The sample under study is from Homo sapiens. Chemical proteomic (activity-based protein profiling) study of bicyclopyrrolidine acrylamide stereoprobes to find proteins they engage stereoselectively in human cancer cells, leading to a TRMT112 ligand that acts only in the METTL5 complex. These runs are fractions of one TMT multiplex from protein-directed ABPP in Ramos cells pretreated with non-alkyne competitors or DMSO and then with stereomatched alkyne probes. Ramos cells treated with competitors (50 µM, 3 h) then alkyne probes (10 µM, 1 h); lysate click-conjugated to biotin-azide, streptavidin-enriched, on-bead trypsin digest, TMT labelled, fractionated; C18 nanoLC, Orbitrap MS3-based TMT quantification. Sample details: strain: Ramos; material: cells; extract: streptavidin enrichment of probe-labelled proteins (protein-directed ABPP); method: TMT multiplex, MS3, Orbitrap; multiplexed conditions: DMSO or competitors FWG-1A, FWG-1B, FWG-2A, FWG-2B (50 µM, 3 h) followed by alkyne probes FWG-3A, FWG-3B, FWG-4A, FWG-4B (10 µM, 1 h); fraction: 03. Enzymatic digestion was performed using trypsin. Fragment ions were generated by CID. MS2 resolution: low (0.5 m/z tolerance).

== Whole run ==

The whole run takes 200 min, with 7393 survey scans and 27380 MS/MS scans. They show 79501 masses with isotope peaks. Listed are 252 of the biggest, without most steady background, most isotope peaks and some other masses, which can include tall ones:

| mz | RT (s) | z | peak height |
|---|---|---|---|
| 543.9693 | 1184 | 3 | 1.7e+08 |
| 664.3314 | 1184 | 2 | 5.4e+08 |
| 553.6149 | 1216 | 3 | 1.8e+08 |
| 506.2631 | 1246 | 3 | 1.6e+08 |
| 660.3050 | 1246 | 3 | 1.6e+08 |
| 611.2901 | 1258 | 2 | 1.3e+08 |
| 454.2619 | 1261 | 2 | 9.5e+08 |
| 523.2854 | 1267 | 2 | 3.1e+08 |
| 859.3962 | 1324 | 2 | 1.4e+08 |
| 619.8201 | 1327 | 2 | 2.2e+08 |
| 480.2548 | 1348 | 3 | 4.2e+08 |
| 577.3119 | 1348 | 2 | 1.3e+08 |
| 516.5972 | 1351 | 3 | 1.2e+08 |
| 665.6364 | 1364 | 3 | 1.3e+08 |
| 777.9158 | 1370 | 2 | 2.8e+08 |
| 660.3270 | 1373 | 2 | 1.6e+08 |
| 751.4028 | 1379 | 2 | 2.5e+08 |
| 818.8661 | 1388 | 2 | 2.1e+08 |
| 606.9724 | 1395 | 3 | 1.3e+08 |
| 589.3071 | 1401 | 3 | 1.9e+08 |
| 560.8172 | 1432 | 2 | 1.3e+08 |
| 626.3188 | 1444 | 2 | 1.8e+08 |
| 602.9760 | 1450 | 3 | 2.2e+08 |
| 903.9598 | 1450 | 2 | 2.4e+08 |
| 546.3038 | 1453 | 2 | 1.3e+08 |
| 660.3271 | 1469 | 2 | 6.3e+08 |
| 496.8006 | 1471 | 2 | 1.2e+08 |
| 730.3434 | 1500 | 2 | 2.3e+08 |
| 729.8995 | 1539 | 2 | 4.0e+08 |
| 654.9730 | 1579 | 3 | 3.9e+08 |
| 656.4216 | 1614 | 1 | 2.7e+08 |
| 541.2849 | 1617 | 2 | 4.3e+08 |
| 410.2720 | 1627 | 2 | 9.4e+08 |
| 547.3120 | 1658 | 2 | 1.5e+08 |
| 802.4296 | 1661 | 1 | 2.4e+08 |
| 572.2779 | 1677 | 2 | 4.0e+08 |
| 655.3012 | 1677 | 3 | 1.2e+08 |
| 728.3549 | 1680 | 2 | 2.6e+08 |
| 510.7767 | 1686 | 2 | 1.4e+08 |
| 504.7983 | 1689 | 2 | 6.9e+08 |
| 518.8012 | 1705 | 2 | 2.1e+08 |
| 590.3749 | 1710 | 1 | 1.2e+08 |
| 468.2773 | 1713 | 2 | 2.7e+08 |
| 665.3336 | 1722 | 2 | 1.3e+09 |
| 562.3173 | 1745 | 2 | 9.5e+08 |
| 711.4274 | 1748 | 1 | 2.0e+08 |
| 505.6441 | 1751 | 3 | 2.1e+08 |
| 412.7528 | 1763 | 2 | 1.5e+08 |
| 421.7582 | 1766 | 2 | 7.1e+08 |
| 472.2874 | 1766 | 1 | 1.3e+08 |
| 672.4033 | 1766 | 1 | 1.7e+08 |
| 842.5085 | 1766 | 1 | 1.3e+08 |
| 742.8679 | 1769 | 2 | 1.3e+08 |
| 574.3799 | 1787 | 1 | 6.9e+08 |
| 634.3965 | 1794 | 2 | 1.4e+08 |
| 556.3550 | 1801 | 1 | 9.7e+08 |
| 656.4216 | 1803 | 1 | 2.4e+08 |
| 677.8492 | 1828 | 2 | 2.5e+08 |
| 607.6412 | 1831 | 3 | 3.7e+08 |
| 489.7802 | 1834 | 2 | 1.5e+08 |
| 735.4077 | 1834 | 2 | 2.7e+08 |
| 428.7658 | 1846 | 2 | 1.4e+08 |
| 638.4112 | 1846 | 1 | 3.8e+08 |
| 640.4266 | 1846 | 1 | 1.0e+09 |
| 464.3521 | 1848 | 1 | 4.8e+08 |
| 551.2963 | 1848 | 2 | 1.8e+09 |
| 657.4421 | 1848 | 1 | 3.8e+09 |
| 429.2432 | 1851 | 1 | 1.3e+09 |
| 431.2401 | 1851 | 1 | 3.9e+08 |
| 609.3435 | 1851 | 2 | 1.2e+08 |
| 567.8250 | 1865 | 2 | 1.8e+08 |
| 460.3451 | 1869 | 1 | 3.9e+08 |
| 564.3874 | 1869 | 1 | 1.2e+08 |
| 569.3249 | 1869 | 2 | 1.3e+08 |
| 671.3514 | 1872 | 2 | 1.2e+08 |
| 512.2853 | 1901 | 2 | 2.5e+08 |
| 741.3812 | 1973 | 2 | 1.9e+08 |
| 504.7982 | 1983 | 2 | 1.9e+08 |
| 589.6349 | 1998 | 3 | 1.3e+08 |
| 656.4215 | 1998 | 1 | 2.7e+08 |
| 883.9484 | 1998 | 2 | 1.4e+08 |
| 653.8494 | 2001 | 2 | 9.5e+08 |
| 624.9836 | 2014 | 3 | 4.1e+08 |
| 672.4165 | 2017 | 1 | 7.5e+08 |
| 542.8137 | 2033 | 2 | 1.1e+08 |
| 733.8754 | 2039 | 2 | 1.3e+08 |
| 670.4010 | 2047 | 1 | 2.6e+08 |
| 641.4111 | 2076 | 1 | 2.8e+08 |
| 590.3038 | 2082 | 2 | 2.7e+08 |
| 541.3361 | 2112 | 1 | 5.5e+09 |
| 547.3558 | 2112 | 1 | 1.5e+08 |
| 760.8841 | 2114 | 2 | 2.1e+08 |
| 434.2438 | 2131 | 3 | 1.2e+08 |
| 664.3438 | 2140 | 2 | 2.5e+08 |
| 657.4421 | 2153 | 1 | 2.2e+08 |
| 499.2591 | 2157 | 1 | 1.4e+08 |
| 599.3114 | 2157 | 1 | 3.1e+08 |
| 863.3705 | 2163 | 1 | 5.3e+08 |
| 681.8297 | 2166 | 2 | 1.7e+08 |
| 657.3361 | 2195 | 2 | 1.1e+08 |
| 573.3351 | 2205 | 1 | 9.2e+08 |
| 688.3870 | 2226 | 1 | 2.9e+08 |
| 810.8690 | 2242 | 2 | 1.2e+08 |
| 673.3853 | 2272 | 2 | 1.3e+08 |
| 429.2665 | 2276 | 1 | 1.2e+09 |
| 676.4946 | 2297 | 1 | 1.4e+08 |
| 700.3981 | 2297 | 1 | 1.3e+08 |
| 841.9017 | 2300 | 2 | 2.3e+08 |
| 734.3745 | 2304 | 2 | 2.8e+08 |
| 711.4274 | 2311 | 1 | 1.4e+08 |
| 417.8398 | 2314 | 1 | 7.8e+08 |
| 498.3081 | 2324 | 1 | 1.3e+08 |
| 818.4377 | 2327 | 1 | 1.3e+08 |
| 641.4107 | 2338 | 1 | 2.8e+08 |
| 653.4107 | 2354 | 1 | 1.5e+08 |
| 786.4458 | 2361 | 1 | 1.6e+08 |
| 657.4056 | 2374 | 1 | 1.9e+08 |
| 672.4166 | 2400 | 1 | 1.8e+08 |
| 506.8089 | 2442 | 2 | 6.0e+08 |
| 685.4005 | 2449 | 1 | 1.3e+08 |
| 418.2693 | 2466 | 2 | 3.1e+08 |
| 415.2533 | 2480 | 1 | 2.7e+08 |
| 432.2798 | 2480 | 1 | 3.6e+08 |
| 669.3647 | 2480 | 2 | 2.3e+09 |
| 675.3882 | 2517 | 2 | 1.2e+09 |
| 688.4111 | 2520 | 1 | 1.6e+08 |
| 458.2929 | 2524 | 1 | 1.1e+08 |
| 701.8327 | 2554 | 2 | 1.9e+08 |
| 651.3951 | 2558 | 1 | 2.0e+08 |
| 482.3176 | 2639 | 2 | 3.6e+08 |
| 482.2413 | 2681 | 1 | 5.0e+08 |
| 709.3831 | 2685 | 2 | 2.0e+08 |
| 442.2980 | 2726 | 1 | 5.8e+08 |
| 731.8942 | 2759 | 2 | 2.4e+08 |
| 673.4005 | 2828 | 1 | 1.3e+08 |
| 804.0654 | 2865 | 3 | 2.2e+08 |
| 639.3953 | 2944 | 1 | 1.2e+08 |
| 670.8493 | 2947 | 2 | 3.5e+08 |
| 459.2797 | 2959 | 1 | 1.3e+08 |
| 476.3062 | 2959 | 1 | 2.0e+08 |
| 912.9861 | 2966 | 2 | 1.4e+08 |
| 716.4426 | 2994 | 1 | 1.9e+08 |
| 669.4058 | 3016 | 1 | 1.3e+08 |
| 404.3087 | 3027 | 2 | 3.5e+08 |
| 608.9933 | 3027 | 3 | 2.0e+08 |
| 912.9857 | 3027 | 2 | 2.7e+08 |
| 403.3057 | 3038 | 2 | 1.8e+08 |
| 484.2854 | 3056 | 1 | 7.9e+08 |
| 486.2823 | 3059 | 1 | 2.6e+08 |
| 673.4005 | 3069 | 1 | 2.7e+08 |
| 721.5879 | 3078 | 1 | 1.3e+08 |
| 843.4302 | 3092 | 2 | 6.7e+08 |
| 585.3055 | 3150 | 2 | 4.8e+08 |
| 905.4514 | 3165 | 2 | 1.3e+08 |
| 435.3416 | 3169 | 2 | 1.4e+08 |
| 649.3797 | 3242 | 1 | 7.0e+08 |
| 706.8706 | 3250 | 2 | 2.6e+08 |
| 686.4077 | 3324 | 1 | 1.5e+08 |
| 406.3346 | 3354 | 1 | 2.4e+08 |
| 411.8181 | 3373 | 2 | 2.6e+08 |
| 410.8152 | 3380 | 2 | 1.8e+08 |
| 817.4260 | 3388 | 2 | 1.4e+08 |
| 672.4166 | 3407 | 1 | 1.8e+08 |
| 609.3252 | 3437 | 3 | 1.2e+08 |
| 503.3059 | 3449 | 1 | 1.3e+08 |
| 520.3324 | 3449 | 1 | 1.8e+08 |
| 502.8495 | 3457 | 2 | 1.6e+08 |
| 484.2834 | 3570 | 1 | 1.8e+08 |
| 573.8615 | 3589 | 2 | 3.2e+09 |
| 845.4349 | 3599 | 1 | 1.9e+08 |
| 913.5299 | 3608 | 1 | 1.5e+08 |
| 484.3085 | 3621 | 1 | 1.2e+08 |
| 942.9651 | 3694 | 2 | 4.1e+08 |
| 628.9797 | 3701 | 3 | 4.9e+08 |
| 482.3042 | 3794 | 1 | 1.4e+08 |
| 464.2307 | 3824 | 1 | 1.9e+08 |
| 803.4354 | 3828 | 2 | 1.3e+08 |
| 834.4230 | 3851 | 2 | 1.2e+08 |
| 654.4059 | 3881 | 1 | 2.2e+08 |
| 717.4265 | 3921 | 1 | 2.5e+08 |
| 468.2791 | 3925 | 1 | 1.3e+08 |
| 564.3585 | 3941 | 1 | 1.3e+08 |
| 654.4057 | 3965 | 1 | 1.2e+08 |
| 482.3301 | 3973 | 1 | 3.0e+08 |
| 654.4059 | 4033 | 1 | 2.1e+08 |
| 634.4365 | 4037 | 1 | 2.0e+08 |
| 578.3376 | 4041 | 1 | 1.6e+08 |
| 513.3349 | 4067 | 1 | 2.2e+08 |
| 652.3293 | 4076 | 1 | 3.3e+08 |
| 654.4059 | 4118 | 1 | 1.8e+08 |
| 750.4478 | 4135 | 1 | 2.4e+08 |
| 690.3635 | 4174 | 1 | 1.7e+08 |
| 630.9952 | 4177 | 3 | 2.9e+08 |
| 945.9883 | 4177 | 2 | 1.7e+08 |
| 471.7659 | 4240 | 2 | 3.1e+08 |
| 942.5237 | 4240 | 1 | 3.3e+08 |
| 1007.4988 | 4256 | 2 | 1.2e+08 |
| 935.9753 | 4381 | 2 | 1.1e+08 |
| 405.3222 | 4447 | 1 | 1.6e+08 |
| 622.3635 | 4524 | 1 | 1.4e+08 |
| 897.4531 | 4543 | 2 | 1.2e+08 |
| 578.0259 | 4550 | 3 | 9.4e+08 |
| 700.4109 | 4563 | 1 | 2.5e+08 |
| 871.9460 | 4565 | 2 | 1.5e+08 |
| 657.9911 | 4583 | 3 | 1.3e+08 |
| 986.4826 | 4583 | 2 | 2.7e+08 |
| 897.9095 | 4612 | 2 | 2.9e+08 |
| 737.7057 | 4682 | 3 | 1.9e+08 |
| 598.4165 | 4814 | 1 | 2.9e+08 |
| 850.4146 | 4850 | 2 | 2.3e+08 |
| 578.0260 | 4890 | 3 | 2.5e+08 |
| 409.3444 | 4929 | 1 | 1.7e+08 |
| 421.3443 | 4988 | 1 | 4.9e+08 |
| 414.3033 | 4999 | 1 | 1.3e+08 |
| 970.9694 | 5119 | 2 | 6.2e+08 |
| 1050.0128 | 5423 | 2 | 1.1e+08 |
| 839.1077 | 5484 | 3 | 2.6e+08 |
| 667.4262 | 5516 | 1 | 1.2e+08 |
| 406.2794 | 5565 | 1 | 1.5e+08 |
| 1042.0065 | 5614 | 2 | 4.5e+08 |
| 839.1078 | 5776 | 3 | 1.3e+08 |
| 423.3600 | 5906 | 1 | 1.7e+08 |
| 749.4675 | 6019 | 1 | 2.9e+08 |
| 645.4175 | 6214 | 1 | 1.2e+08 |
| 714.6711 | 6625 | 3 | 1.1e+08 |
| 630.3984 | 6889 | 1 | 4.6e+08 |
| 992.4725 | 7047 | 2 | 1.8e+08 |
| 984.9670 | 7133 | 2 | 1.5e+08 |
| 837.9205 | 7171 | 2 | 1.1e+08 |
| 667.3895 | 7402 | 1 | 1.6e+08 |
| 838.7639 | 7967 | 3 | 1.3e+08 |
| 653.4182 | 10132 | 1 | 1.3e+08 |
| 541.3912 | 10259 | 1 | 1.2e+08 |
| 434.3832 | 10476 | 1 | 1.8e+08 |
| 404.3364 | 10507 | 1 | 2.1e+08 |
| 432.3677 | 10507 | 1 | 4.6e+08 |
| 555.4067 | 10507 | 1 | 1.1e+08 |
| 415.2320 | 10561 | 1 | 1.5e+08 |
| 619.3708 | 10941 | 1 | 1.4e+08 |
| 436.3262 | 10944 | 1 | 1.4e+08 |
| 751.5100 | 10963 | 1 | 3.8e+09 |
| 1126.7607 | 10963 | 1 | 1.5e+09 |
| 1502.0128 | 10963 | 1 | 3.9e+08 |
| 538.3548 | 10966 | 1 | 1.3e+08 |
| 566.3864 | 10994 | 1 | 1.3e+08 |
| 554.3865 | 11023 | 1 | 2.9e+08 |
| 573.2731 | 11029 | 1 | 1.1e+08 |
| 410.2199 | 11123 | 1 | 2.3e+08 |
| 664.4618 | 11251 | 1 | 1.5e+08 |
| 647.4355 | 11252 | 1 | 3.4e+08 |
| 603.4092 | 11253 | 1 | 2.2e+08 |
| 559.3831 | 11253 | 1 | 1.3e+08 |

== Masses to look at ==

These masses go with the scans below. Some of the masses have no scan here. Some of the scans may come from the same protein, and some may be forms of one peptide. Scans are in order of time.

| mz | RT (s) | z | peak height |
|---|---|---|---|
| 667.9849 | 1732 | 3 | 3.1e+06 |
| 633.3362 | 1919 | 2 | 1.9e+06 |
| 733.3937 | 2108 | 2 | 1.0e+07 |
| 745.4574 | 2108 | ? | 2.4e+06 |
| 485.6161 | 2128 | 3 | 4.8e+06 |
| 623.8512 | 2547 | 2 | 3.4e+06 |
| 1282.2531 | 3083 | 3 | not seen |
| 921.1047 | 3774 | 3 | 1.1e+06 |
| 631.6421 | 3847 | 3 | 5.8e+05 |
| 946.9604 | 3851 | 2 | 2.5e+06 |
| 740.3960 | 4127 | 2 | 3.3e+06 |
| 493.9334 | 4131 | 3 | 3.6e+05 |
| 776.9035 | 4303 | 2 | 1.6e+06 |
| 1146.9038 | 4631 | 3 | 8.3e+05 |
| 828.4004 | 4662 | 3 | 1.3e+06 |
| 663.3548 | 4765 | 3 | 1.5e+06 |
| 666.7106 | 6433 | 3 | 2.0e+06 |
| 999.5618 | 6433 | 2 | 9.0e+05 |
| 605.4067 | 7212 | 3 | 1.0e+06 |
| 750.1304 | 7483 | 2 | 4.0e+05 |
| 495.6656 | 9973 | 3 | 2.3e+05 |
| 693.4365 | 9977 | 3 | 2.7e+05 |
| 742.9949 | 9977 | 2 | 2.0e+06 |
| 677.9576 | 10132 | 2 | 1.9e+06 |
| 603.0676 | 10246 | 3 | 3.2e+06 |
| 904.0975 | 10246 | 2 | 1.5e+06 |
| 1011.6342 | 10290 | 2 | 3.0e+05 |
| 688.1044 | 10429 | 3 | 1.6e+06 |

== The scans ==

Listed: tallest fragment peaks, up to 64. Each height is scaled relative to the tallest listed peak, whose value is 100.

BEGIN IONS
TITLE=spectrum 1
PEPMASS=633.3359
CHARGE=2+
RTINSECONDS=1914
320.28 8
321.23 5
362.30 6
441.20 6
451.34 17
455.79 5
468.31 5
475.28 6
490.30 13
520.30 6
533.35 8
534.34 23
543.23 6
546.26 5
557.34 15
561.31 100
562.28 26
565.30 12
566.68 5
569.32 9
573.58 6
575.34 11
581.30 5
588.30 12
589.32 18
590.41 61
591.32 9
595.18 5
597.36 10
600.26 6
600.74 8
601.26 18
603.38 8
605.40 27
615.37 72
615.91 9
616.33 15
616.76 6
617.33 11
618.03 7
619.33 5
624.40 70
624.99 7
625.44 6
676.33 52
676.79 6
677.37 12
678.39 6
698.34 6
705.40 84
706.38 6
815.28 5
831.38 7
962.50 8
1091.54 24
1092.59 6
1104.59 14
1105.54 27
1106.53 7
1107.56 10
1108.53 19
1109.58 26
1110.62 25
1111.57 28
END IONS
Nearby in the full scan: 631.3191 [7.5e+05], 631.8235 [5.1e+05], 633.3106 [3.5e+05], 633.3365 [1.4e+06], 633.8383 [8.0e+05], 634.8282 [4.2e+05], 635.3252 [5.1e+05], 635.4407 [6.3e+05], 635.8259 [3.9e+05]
Interpreted peaks: b1 at 362.30, b2 at 475.28, y5-H2O at 543.23, y5 at 561.31, b3 at 590.41, b3 13C at 591.32, parent-H2O++ at 624.40, y6 at 676.33, b4 at 705.40, b4 13C at 706.38, b6-H2O at 831.38, b7 at 962.50, b8 at 1091.54, b8 13C at 1092.59
Match: (+304.21)-GIDDGSLER, probability 99%
From: DENN domain-containing protein 5B (DENND5B, Q6ZUT9)

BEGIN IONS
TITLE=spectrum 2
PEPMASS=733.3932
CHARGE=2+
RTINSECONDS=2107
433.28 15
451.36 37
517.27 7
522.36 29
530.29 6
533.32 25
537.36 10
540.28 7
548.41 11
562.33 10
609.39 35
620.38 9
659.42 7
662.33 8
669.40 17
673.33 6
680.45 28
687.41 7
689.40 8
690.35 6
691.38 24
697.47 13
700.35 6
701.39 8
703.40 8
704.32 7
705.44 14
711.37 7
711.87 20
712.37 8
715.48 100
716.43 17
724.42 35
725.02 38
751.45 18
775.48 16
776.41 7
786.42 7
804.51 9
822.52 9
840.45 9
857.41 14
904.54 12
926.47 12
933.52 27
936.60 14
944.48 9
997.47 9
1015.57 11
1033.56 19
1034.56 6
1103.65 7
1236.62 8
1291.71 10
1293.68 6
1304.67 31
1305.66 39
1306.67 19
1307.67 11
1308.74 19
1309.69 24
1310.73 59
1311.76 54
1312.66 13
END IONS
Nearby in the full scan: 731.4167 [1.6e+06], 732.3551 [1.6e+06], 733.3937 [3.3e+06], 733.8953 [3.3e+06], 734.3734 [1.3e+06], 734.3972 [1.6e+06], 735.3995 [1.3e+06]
Interpreted peaks: y1-H2O at 433.28, y1 at 451.36, y2 at 522.36, b5 at 530.29, y3 at 609.39, y4-H2O at 662.33, y4 at 680.45, a7 at 687.41, b7 at 715.48, b7 13C at 716.43, parent-H2O++ at 724.42, y5 at 751.45, b8 at 786.42, y6-H2O at 804.51, y6 at 822.52, b9-NH3 at 840.45, b9 at 857.41, b10-H2O at 926.47, y7 at 936.60, b10 at 944.48, b11-H2O at 997.47, b11 at 1015.57
Match: SDIDVNAAASAK(+304.21), probability 99%
From: CLIP-associating protein 1 (CLASP1, Q7Z460)

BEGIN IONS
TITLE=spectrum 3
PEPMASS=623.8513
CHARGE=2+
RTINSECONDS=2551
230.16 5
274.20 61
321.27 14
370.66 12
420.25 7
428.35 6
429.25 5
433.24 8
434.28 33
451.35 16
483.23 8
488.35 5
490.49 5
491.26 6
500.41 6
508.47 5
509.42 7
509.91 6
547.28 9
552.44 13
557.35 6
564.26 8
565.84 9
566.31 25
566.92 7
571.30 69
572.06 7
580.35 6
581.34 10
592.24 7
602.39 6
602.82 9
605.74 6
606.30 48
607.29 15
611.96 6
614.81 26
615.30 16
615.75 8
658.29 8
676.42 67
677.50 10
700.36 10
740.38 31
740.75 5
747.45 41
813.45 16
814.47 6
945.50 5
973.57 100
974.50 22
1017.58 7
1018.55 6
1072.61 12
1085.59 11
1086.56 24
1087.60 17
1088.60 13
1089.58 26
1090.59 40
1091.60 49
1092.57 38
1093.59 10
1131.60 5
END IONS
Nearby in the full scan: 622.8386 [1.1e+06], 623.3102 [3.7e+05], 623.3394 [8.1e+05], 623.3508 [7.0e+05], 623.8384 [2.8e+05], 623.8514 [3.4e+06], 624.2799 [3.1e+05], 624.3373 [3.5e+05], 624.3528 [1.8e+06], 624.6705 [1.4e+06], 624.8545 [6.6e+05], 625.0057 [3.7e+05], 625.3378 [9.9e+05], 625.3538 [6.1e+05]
Interpreted peaks: y2 at 274.20, b1 at 434.28, y4-NH3 at 483.23, y4 at 500.41, b2 at 547.28, y5 at 571.30, parent-H2O++ at 614.81, b3-H2O at 658.29, b3 at 676.42, b3 13C at 677.50, y6 at 700.36, b4 at 747.45, y7 at 813.45, y7 13C at 814.47, a6 at 945.50, b6 at 973.57, b6 13C at 974.50, b7 at 1072.61
Match: (+304.21)-EIEAPEVR, probability 99%
From: Trafficking protein particle complex subunit 14 (TRAPPC14, Q8WVR3)

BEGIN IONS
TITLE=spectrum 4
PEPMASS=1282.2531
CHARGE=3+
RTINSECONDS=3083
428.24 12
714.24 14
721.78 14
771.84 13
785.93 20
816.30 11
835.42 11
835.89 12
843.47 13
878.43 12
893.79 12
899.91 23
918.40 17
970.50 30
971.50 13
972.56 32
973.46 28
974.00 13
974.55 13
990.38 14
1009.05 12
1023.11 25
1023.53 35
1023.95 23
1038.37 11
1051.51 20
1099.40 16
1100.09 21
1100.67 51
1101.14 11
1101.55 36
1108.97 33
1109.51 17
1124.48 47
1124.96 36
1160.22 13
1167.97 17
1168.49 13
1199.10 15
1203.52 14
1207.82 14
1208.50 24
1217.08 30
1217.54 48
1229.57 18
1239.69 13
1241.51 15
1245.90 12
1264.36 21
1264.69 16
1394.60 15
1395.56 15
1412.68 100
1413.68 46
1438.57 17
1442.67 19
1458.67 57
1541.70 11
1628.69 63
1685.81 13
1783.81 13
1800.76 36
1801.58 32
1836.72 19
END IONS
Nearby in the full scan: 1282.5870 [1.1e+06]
Interpreted peaks: b12++ at 785.93, b13++ at 835.42, b14++ at 899.91, y10 at 970.50, y10 13C at 971.50, b6 at 972.56, b16++ at 1023.11, b17++ at 1051.51, b18-H2O++ at 1100.09, b18++ or y32+++ at 1108.97, b20++ at 1217.54, b8 at 1229.57, y14-H2O at 1394.60, y14-NH3 at 1395.56, y14 at 1412.68, y14 13C at 1413.68, b24++ at 1438.57, b11 at 1442.67, y15 at 1541.70, y16 at 1628.69, y18 at 1800.76, y18 13C at 1801.58
Match: (+304.21)-SEQSHVEQGGVQVEFVGDSEPC(+57.02)GQTGSTSTSSSR, probability 90%
From: MORC family CW-type zinc finger protein 3 (MORC3, Q14149)

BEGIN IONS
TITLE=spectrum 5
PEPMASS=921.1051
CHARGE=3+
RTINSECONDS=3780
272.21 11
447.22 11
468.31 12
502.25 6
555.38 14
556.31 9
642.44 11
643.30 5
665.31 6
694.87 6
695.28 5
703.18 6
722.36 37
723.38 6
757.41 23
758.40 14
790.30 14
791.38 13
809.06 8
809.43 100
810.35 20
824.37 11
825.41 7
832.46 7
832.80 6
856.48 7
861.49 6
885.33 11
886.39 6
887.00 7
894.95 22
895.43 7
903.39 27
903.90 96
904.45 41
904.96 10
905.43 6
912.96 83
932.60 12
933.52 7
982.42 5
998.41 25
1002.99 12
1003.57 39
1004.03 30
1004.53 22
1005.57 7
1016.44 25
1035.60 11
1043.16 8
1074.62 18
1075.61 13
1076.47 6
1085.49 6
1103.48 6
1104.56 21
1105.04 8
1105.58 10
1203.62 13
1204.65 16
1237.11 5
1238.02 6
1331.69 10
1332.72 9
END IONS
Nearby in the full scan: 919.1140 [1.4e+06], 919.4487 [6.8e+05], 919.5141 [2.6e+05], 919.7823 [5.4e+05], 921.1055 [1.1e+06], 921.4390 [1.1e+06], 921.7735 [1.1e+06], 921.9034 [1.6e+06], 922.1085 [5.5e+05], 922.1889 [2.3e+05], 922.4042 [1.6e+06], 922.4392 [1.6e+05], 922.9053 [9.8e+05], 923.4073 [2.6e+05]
Interpreted peaks: y2 at 272.21, y4 at 468.31, y5 at 555.38, y6 at 642.44, y6 13C at 643.30, y7 at 757.41, y7 13C at 758.40, y8 at 856.48, b5 at 861.49, b6 at 932.60, b6 13C at 933.52, b17++ at 1002.99, b7 at 1003.57, b8 at 1074.62, b8 13C at 1075.61, b9 at 1203.62, b10 at 1331.69, b10 13C at 1332.72
Match: (+304.21)-NLEEAAAAEQGGGC(+57.02)DQVDSSPVPR, probability 90%
From: Inner nuclear membrane protein Man1 (LEMD3, Q9Y2U8)

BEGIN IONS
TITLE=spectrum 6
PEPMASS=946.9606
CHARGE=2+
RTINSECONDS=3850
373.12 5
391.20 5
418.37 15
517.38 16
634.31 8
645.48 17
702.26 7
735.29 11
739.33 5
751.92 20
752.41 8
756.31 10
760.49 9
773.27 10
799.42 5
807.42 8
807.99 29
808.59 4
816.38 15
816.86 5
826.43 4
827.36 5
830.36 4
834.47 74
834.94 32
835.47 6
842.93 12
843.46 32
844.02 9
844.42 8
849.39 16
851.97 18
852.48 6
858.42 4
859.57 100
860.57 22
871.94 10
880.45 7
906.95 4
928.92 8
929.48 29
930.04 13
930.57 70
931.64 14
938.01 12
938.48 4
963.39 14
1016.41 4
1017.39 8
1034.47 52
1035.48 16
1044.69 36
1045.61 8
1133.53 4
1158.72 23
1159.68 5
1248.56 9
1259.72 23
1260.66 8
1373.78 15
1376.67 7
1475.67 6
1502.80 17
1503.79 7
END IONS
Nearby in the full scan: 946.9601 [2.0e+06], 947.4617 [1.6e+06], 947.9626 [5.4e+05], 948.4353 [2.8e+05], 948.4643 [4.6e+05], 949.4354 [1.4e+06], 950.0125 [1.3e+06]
Interpreted peaks: y4-H2O at 373.12, y4 at 391.20, b1 at 418.37, b2 at 517.38, y6 at 634.31, b3 at 645.48, y7 at 735.29, b4 at 760.49, y8 at 849.39, b5 at 859.57, b5 13C at 860.57, b6 at 930.57, b6 13C at 931.64, parent-H2O++ at 938.01, y9 at 963.39, y10-H2O at 1016.41, y10-NH3 at 1017.39, y10 at 1034.47, y10 13C at 1035.48, b7 at 1044.69, b7 13C at 1045.61, y11 at 1133.53, b8 at 1158.72, b8 13C at 1159.68, y12 at 1248.56, b9 at 1259.72, b9 13C at 1260.66, b10 at 1373.78, y13 at 1376.67, y14 at 1475.67, b11 at 1502.80, b11 13C at 1503.79
Match: (+304.21)-LVQDVANNTNEEAGD, probability 99%
From: 60 kDa heat shock protein, mitochondrial (HSPD1, P10809)

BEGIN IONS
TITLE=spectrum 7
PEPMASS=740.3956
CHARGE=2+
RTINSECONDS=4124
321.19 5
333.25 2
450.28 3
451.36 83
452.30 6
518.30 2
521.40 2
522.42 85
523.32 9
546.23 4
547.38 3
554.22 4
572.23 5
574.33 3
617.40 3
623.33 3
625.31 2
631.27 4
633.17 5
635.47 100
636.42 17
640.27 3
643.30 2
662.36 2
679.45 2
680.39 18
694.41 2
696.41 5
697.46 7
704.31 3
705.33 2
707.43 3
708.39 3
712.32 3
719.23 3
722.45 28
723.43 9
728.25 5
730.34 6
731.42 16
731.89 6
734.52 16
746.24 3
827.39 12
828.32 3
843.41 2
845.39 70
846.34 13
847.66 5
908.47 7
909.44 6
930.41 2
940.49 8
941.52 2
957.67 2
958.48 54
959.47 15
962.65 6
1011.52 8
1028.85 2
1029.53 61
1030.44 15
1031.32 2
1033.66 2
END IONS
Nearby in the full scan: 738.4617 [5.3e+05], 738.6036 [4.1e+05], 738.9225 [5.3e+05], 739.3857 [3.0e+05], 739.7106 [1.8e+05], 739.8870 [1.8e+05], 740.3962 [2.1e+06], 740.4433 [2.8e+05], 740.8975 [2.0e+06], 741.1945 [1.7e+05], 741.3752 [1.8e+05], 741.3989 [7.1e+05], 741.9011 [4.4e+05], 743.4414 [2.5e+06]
Interpreted peaks: y1 at 451.36, y1 13C at 452.30, b5 at 518.30, y2 at 522.42, y2 13C at 523.32, b6 at 633.17, y3 at 635.47, y3 13C at 636.42, b7-H2O at 728.25, parent-H2O++ at 731.42, y4 at 734.52, b7 at 746.24, b8-H2O at 827.39, b8-H2O 13C at 828.32, b8 at 845.39, b8 13C at 846.34, y5 at 847.66, b9-H2O at 940.49, b9-H2O 13C at 941.52, b9 at 958.48, b9 13C at 959.47, y6 at 962.65, b10-H2O at 1011.52, b10 at 1029.53, b10 13C at 1030.44, y7 at 1033.66
Match: DSDEADLVLAK(+304.21), probability 99%
From: Chromobox protein homolog 3 (CBX3, Q13185)

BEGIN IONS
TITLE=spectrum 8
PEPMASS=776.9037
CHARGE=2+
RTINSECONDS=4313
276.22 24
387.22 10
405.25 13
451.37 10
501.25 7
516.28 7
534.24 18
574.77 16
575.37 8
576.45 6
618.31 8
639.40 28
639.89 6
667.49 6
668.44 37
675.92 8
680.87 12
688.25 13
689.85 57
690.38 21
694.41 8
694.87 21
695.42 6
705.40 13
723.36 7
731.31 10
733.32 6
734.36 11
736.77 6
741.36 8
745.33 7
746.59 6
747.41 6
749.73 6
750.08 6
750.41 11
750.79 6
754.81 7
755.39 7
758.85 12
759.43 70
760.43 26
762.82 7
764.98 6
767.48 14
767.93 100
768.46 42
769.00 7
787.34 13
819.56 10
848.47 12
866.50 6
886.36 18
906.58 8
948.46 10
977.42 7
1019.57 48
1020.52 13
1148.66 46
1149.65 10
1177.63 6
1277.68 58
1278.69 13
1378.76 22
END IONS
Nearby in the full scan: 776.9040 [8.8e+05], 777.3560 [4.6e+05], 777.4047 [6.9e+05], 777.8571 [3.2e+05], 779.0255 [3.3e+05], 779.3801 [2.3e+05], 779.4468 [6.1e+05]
Interpreted peaks: no assignments
Match: unidentified

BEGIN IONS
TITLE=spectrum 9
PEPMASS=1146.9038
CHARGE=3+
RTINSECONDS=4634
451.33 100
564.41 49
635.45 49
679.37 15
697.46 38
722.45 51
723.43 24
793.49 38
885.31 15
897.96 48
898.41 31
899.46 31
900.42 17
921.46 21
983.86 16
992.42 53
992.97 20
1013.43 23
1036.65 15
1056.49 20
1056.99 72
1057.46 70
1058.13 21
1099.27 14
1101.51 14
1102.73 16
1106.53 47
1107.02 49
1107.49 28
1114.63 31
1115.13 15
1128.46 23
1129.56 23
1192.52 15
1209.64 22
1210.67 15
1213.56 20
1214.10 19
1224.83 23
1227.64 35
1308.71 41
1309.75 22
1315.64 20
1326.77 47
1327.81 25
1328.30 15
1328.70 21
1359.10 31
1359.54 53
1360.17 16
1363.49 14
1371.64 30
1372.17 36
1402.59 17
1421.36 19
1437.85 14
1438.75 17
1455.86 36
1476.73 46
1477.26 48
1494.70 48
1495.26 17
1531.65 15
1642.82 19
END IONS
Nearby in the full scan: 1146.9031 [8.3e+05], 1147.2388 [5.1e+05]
Interpreted peaks: y1 at 451.33, y2 at 564.41, y3 at 635.45, b7-H2O at 679.37, b7 at 697.46, y4 at 722.45, y4 13C at 723.43, y5 at 793.49, y6 at 921.46, y16++ at 992.42, b10 at 1013.43, y7 at 1036.65, y17++ at 1056.99, b21-H2O++ at 1099.27, y18++ at 1107.02, b11 at 1114.63, b12-H2O at 1209.64, y20++ at 1213.56, y9 at 1224.83, b12 at 1227.64, b13-H2O at 1308.71, b13 at 1326.77, b13 13C at 1327.81, y22++ at 1328.30, b26++ at 1359.54, y23++ at 1371.64, b27++ at 1402.59, b14 at 1455.86, y25++ at 1476.73, b29++ at 1494.70
Match: TVASQPISTQTLVEGENDEQSSTDQASAIK(+304.21), probability 99%
From: E3 ubiquitin-protein ligase UBR4 (UBR4, Q5T4S7)

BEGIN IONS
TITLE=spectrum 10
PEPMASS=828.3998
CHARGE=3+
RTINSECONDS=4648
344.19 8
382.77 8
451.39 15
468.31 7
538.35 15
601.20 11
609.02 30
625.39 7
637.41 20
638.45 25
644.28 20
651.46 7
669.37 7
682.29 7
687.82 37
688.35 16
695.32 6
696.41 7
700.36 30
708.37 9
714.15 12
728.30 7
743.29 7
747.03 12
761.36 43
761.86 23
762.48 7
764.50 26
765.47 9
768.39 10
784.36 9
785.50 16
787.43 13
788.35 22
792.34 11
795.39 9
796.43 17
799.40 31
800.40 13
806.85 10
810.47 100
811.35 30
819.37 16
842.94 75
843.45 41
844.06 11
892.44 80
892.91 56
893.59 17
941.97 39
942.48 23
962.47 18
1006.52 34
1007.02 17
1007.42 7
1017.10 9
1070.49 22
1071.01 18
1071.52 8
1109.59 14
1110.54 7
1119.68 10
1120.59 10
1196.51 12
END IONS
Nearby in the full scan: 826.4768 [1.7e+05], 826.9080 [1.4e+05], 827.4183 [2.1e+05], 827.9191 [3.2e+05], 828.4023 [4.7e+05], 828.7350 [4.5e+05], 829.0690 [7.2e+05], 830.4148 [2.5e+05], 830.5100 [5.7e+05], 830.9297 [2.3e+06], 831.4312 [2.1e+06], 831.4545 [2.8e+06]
Interpreted peaks: b3 at 344.19, y4++ at 382.77, y1 at 451.39, y2 at 538.35, b5 at 601.20, y8++ at 609.02, b11-H2O++ at 625.39, y9++ at 644.28, b6-H2O at 682.29, y10++ at 687.82, b6 at 700.36, y16+++ at 714.15, y11++ at 761.36, y4 at 764.50, y4 13C at 765.47, b7 at 799.40, b7 13C at 800.40, y12++ at 842.94, y13++ at 892.44, y14++ at 941.97, b8 at 962.47, y15++ at 1006.52, b18++ at 1017.10, y16++ at 1070.49, b9 at 1109.59, b9 13C at 1110.54, b10 at 1196.51
Match: DEVQEVVYFSAADHEPESK(+304.21), probability 99%
From: Secernin-1 (SCRN1, Q12765)

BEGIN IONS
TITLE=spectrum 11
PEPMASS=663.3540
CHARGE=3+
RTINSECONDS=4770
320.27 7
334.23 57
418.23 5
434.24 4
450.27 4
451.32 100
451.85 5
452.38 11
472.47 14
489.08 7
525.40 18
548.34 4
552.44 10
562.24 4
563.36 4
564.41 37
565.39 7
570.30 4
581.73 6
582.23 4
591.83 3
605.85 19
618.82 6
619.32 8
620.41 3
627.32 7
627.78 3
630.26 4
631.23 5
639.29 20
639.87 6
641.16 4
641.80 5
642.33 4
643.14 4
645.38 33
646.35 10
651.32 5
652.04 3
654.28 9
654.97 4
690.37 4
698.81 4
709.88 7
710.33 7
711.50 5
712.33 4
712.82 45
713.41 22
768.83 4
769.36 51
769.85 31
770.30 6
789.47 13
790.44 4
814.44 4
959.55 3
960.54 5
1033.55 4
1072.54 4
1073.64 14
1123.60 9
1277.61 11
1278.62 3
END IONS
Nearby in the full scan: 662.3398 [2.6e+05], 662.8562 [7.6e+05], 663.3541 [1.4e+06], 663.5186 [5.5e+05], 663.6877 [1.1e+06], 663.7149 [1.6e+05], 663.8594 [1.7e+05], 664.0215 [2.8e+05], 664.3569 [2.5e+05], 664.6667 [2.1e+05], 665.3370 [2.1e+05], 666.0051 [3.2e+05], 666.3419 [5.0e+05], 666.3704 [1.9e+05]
Interpreted peaks: b1 at 434.24, y1 at 451.32, b3 at 562.24, y2 at 564.41, y2 13C at 565.39, b4 at 619.32, b4 13C at 620.41, b10-H2O++ at 630.26, b10++ at 639.29, b5 at 690.37, b11++ at 712.82, b12++ at 769.36, b6 at 789.47, b6 13C at 790.44, b8 at 1033.55, b10 at 1277.61, b10 13C at 1278.62
Match: (+304.21)-EGAGAVDEEDFIK(+304.21), probability 99%
From: CLIP-associating protein 1 (CLASP1, Q7Z460)

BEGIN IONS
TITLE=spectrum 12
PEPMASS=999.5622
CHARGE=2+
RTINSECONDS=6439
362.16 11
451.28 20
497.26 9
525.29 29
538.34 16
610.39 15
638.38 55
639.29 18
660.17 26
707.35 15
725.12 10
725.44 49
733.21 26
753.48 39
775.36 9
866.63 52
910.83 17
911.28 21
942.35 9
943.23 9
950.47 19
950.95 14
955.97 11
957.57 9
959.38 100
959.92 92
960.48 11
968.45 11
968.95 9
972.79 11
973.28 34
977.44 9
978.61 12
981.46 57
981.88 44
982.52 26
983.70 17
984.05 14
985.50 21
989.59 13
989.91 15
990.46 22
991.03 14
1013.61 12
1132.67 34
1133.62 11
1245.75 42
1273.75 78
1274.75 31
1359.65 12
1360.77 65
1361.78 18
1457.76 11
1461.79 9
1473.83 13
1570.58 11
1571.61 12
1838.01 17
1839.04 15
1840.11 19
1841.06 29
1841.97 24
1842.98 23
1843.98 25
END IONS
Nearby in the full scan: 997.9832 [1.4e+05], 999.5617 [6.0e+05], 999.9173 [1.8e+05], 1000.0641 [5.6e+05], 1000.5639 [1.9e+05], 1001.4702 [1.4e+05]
Interpreted peaks: b1 at 362.16, y1 at 451.28, a2 at 497.26, b2 at 525.29, y2 at 538.34, a3 at 610.39, b3 at 638.38, b4-H2O at 707.35, b4 at 725.44, y4 at 753.48, y5 at 866.63, a6 at 957.57, b6 at 985.50, parent-H2O++ at 990.46, y6 at 1013.61, b7 at 1132.67, b7 13C at 1133.62, b8 at 1245.75, y8 at 1273.75, y8 13C at 1274.75, b9 at 1359.65, y9 at 1360.77, y9 13C at 1361.78, y10 at 1473.83
Match: (+304.21)-GYISPYFINTSK(+304.21), probability 99%
From: 60 kDa heat shock protein, mitochondrial (HSPD1, P10809)

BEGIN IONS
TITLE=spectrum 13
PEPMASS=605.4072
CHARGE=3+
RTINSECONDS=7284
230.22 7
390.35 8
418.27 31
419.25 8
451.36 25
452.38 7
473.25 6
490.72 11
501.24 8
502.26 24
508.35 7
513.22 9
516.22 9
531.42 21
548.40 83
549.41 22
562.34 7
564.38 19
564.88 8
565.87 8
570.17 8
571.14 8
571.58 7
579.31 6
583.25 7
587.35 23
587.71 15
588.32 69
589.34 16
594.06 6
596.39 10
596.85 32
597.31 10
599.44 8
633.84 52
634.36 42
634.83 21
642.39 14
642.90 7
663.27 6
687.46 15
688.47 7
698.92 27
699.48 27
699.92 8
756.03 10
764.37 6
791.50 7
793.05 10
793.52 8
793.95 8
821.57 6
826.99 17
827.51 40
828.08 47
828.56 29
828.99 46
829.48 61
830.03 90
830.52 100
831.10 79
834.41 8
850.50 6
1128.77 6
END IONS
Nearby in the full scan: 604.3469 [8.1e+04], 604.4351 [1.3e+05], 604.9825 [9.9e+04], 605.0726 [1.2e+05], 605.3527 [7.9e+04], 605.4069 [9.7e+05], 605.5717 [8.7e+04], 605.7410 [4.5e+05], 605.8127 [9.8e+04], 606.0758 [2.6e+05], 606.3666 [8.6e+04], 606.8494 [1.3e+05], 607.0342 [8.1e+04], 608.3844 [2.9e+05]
Interpreted peaks: a1 at 390.35, b1 or b5++ at 418.27, y1 at 451.36, y1 13C at 452.38, b2 at 531.42, y2 at 548.40, y2 13C at 549.41, y4++ at 564.38, b3 at 588.32, b3 13C at 589.34, parent-H2O+++ at 599.44, b6++ at 633.84, y6++ at 642.39, b4 at 687.46, b4 13C at 688.47, y7++ at 698.92
Match: (+304.21)-IIGVFK(+304.21)PK(+304.21), probability 99%
From: Phosphatidylinositol 4-kinase type 2-beta (PI4K2B, Q8TCG2)

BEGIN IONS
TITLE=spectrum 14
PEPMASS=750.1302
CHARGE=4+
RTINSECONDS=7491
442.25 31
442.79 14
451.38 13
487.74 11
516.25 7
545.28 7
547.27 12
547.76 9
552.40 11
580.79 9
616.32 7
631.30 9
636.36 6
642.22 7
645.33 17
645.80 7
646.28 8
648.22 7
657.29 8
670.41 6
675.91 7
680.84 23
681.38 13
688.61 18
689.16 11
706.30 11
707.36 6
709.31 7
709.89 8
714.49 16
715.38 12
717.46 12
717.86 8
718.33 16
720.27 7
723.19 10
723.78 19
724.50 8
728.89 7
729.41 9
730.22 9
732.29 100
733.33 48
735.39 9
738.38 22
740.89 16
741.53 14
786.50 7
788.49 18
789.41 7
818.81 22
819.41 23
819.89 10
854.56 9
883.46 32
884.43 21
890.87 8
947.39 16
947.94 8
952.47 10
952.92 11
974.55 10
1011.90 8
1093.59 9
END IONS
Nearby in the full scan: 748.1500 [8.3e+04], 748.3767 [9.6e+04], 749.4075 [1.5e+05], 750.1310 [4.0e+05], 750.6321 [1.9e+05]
Interpreted peaks: y9++ at 442.25, y7 at 689.16, b4 at 717.46, y8 at 786.50, b5 at 788.49, b5 13C at 789.41, y16++ at 819.41, y17++ at 854.56, y9 at 883.46, y9 13C at 884.43, y19++ at 947.39, b16++ at 952.47, b7 at 974.55, y20++ at 1011.90, y11 at 1093.59
Match: (+304.21)-LLDAAGEEGEAGDEELPLPPGDVGVSR selected as M+1, probability 90%
From: Phosphatidylinositol 4-kinase type 2-beta (PI4K2B, Q8TCG2)

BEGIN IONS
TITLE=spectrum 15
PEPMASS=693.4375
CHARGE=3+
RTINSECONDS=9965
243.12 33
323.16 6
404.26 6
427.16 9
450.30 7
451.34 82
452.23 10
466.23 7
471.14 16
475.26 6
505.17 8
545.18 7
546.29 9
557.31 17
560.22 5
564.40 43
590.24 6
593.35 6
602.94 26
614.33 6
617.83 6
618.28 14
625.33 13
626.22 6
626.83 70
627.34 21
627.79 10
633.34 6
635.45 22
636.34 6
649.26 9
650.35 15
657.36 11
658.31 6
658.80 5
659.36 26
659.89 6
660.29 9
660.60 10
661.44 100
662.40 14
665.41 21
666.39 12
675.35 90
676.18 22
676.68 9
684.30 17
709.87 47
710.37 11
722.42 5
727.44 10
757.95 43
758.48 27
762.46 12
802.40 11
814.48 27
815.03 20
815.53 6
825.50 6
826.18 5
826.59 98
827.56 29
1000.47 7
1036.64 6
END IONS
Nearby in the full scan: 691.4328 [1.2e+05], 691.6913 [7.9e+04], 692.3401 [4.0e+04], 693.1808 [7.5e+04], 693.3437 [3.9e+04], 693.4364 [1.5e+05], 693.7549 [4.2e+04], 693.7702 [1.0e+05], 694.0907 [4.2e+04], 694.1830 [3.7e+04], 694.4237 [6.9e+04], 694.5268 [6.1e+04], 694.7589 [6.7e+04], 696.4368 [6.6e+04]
Interpreted peaks: b1 at 404.26, y1 at 451.34, y1 13C at 452.23, y2 at 564.40, b3 at 614.33, y8++ at 626.83, y3 at 635.45, y3 13C at 636.34, y9++ at 676.68, b10++ at 722.42, b4 at 727.44, b11++ at 757.95, b12++ at 814.48, b5 at 826.59, b5 13C at 827.56, b7 at 1036.64
Match: (+304.21)-VPIIVPIM(+15.99)M(+15.99)LAIK(+304.21), probability 99%
From: AP-3 complex subunit beta-1 (AP3B1, O00203) (or a close relative)

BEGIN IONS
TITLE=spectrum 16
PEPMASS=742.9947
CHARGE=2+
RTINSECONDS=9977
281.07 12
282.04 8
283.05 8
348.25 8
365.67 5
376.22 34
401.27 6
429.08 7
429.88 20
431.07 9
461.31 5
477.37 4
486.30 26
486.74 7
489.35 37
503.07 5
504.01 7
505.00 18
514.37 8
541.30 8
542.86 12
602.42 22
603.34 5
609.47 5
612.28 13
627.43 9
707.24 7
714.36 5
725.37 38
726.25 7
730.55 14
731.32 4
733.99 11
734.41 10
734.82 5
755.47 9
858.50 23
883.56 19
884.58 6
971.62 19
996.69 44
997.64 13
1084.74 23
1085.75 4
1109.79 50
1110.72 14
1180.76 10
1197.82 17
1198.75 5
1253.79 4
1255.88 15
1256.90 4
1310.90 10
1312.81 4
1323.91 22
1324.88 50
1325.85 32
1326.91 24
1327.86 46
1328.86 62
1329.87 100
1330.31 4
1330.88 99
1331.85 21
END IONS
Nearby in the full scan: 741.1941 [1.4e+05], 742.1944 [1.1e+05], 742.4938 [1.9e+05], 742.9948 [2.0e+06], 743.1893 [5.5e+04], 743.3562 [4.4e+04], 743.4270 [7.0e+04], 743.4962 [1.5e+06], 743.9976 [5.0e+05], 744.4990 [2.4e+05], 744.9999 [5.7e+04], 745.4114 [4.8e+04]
Interpreted peaks: a1 at 348.25, b1 at 376.22, y3 at 401.27, a2 at 461.31, b2 at 489.35, y4 at 514.37, b3 at 602.42, b3 13C at 603.34, y5-H2O at 609.47, y5 at 627.43, b4 at 730.55, parent-H2O++ at 733.99, y6 at 755.47, b5 at 858.50, y7 at 883.56, y7 13C at 884.58, b6 at 971.62, y8 at 996.69, y8 13C at 997.64, b7 at 1084.74, b7 13C at 1085.75, y9 at 1109.79, y9 13C at 1110.72, b8-NH3 at 1180.76, b8 at 1197.82, b8 13C at 1198.75, b9 at 1310.90
Match: (+304.21)-AILQQILLLR, probability 99%
From: TBC1 domain family member 1 (TBC1D1, Q86TI0)

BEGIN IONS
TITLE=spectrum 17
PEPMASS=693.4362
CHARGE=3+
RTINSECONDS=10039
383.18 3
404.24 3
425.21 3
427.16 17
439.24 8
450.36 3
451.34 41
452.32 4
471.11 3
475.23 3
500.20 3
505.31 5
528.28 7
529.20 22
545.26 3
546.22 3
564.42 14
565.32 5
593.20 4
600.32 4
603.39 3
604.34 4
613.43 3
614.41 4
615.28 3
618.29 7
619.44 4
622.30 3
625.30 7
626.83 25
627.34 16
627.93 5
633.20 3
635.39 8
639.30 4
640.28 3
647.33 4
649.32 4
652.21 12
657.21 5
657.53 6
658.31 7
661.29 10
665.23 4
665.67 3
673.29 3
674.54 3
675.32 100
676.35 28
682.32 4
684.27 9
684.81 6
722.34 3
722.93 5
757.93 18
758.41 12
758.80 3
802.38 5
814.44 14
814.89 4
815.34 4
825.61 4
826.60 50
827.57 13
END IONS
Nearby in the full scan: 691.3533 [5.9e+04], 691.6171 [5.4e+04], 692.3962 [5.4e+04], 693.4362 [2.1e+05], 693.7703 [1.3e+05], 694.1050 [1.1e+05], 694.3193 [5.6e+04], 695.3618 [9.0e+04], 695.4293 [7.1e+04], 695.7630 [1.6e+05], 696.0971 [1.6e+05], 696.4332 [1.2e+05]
Same precursor as scan 15. The peaks in common include scan 15's b3, b5, b11++, b12++, y1, y2, y3 and y8++.
Interpreted peaks: b1 at 404.24, y1 at 451.34, y1 13C at 452.32, y2 at 564.42, y2 13C at 565.32, b3 at 614.41, y8++ at 626.83, y3 at 635.39, b11++ at 757.93, b12++ at 814.44, b5 at 826.60, b5 13C at 827.57
Match: (+304.21)-VPIIVPIM(+15.99)M(+15.99)LAIK(+304.21), probability 99%
From: AP-3 complex subunit beta-1 (AP3B1, O00203) (or a close relative)

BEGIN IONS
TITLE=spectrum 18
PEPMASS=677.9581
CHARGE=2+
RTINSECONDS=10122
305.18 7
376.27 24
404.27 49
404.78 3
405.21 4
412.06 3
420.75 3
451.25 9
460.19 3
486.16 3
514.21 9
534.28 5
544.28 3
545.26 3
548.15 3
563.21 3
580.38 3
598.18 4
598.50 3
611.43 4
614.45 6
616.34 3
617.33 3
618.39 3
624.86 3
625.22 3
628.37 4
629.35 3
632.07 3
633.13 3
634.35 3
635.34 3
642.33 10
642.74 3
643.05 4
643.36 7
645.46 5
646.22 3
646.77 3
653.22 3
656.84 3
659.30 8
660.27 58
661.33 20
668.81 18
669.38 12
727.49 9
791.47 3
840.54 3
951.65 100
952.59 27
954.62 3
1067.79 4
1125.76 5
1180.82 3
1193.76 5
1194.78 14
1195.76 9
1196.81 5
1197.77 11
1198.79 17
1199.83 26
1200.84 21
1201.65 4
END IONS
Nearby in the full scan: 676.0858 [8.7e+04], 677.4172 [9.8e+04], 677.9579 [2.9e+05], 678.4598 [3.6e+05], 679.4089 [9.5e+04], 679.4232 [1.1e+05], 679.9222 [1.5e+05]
Interpreted peaks: a1 at 376.27, b1 at 404.27, y5-NH3 at 611.43, b3 at 614.45, y5 at 628.37, parent-H2O++ at 668.81, b4 at 727.49, b5 at 840.54, y8 at 951.65, y8 13C at 952.59, b6 at 954.62, b7 at 1067.79, b8 at 1180.82
Match: (+304.21)-VPLILNLIR, probability 99%
From: Mediator of RNA polymerase II transcription subunit 1 (MED1, Q15648)

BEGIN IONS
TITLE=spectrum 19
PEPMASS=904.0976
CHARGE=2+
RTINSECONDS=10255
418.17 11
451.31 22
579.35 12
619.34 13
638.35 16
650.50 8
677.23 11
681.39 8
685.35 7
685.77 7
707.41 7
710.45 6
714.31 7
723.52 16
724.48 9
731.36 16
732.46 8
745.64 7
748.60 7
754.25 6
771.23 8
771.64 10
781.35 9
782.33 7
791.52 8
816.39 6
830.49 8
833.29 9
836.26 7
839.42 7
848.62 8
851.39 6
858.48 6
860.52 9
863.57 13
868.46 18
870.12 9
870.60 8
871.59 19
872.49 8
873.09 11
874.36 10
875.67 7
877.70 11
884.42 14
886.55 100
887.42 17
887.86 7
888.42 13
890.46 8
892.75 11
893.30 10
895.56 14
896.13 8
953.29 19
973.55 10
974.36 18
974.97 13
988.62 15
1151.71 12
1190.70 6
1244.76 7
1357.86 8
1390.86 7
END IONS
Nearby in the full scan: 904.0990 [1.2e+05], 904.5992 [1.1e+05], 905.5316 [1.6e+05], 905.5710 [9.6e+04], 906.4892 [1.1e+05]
Interpreted peaks: b1 at 418.17, y1 at 451.31, y3 at 677.23, b4 at 731.36, b4 13C at 732.46, y4 at 748.60
Match: (+304.21)-ITVLQLSALLK(+304.21), probability 90%
From: E3 ubiquitin-protein ligase UBR4 (UBR4, Q5T4S7)

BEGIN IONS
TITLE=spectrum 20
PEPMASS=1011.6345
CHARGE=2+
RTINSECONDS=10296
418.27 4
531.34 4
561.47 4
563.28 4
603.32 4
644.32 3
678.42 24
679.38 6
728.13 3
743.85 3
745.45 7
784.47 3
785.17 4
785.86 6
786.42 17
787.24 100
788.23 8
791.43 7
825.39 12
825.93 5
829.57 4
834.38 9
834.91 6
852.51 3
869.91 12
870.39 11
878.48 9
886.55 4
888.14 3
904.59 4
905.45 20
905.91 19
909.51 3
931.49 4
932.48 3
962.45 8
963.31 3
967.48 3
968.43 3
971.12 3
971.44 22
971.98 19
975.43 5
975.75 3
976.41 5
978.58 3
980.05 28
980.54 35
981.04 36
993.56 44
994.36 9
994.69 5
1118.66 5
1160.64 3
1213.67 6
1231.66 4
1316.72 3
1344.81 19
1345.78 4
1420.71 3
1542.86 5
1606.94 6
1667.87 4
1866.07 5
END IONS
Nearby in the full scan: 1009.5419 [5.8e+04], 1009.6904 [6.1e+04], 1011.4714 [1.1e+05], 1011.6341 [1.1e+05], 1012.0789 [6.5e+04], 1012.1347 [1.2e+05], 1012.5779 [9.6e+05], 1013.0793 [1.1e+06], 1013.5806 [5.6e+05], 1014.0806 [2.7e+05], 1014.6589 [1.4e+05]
Interpreted peaks: y5-H2O at 563.28, b3 at 603.32, y6 at 678.42, y6 13C at 679.38, a10 at 1316.72, b10 at 1344.81, b10 13C at 1345.78
Match: (+304.21)-AQVSTLLTLLPPPVLR, probability 90%
From: Trafficking protein particle complex subunit 14 (TRAPPC14, Q8WVR3)

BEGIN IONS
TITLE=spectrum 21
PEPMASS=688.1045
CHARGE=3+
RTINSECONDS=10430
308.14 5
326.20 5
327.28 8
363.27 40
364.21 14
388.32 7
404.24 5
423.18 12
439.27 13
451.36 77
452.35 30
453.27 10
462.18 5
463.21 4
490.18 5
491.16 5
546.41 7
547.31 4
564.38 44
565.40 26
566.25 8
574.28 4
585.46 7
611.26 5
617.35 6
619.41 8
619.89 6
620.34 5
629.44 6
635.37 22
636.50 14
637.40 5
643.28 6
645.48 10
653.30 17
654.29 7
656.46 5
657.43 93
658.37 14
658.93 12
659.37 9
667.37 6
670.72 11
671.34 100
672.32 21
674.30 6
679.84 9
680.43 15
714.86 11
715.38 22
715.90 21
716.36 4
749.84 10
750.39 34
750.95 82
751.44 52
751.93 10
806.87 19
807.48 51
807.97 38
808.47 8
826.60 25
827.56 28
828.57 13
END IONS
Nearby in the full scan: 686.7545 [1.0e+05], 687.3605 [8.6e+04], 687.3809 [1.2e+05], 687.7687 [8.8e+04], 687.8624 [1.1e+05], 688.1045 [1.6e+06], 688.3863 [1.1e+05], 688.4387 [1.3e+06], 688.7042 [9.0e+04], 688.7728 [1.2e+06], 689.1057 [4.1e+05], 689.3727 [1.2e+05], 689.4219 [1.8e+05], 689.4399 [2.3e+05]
Interpreted peaks: b1 at 404.24, y1 at 451.36, y1 13C at 452.35, y2-H2O at 546.41, y2 at 564.38, y3 at 635.37, b11++ at 750.39, b12++ at 806.87, b5 at 826.60
Match: (+304.21)-VPIIVPIM(+15.99)MLAIK(+304.21), probability 50% / (+304.21)-VPIIVPIMM(+15.99)LAIK(+304.21), probability 40%
Positional isomers that this scan does not fully resolve.
From: AP-3 complex subunit beta-1 (AP3B1, O00203) (or a close relative)

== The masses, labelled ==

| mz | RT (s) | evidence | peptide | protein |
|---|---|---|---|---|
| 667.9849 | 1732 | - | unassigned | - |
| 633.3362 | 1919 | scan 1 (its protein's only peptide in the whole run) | (+304.21)-GIDDGSLER | DENND5B (rests on one peptide) |
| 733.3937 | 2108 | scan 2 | SDIDVNAAASAK(+304.21) | CLASP1 |
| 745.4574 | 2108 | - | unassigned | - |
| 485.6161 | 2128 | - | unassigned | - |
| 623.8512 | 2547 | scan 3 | (+304.21)-EIEAPEVR | TRAPPC14 |
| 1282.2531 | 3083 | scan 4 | (+304.21)-SEQSHVEQGGVQVEFVGDSEPC(+57.02)GQTGSTSTSSSR | MORC3 |
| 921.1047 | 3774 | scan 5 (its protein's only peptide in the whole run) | (+304.21)-NLEEAAAAEQGGGC(+57.02)DQVDSSPVPR | LEMD3 (rests on one peptide) |
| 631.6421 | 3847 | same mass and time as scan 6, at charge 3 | (+304.21)-LVQDVANNTNEEAGD | HSPD1 |
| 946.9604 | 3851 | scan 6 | (+304.21)-LVQDVANNTNEEAGD | HSPD1 |
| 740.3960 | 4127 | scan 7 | DSDEADLVLAK(+304.21) | CBX3 |
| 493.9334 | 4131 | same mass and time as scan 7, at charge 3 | DSDEADLVLAK(+304.21) | CBX3 |
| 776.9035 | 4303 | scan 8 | unassigned | - |
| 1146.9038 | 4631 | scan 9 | TVASQPISTQTLVEGENDEQSSTDQASAIK(+304.21) | UBR4 |
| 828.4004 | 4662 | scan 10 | DEVQEVVYFSAADHEPESK(+304.21) | SCRN1 |
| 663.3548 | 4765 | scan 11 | (+304.21)-EGAGAVDEEDFIK(+304.21) | CLASP1 |
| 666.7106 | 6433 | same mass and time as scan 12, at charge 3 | (+304.21)-GYISPYFINTSK(+304.21) | HSPD1 |
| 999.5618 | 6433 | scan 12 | (+304.21)-GYISPYFINTSK(+304.21) | HSPD1 |
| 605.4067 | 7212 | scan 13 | (+304.21)-IIGVFK(+304.21)PK(+304.21) | PI4K2B |
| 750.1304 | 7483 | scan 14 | (+304.21)-LLDAAGEEGEAGDEELPLPPGDVGVSR selected as M+1 | PI4K2B |
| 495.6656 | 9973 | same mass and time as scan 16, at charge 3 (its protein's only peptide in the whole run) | (+304.21)-AILQQILLLR | TBC1D1 (rests on one peptide) |
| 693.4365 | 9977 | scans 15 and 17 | (+304.21)-VPIIVPIM(+15.99)M(+15.99)LAIK(+304.21) | AP3B1 (or a close relative) |
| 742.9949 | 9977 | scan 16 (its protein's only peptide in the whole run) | (+304.21)-AILQQILLLR | TBC1D1 (rests on one peptide) |
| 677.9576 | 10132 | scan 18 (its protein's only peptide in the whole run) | (+304.21)-VPLILNLIR | MED1 (rests on one peptide) |
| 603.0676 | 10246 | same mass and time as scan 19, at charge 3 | (+304.21)-ITVLQLSALLK(+304.21) | UBR4 |
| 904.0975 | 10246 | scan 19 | (+304.21)-ITVLQLSALLK(+304.21) | UBR4 |
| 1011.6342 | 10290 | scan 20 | (+304.21)-AQVSTLLTLLPPPVLR | TRAPPC14 |
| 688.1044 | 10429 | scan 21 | (+304.21)-VPIIVPIM(+15.99)MLAIK(+304.21) (site uncertain) | AP3B1 (or a close relative) |

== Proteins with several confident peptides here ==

- Scans 2 and 11: 2 peptides of CLIP-associating protein 1 (CLASP1, Q7Z460). These scans cover residues 292-304 and 600-611 of its 1538 residues.
- Scans 3 and 20: 2 peptides of Trafficking protein particle complex subunit 14 (TRAPPC14, Q8WVR3). These scans cover residues 178-185 and 211-226 of its 580 residues.
- Scans 6 and 12: 2 peptides of 60 kDa heat shock protein, mitochondrial (HSPD1, P10809). These scans cover residues 97-111 and 222-233 of its 573 residues.
- Scans 9 and 19: 2 peptides of E3 ubiquitin-protein ligase UBR4 (UBR4, Q5T4S7). These scans cover residues 205-234 and 1921-1931 of its 5183 residues.
- Scans 13 and 14: 2 peptides of Phosphatidylinositol 4-kinase type 2-beta (PI4K2B, Q8TCG2). These scans cover residues 49-75 and 143-150 of its 481 residues.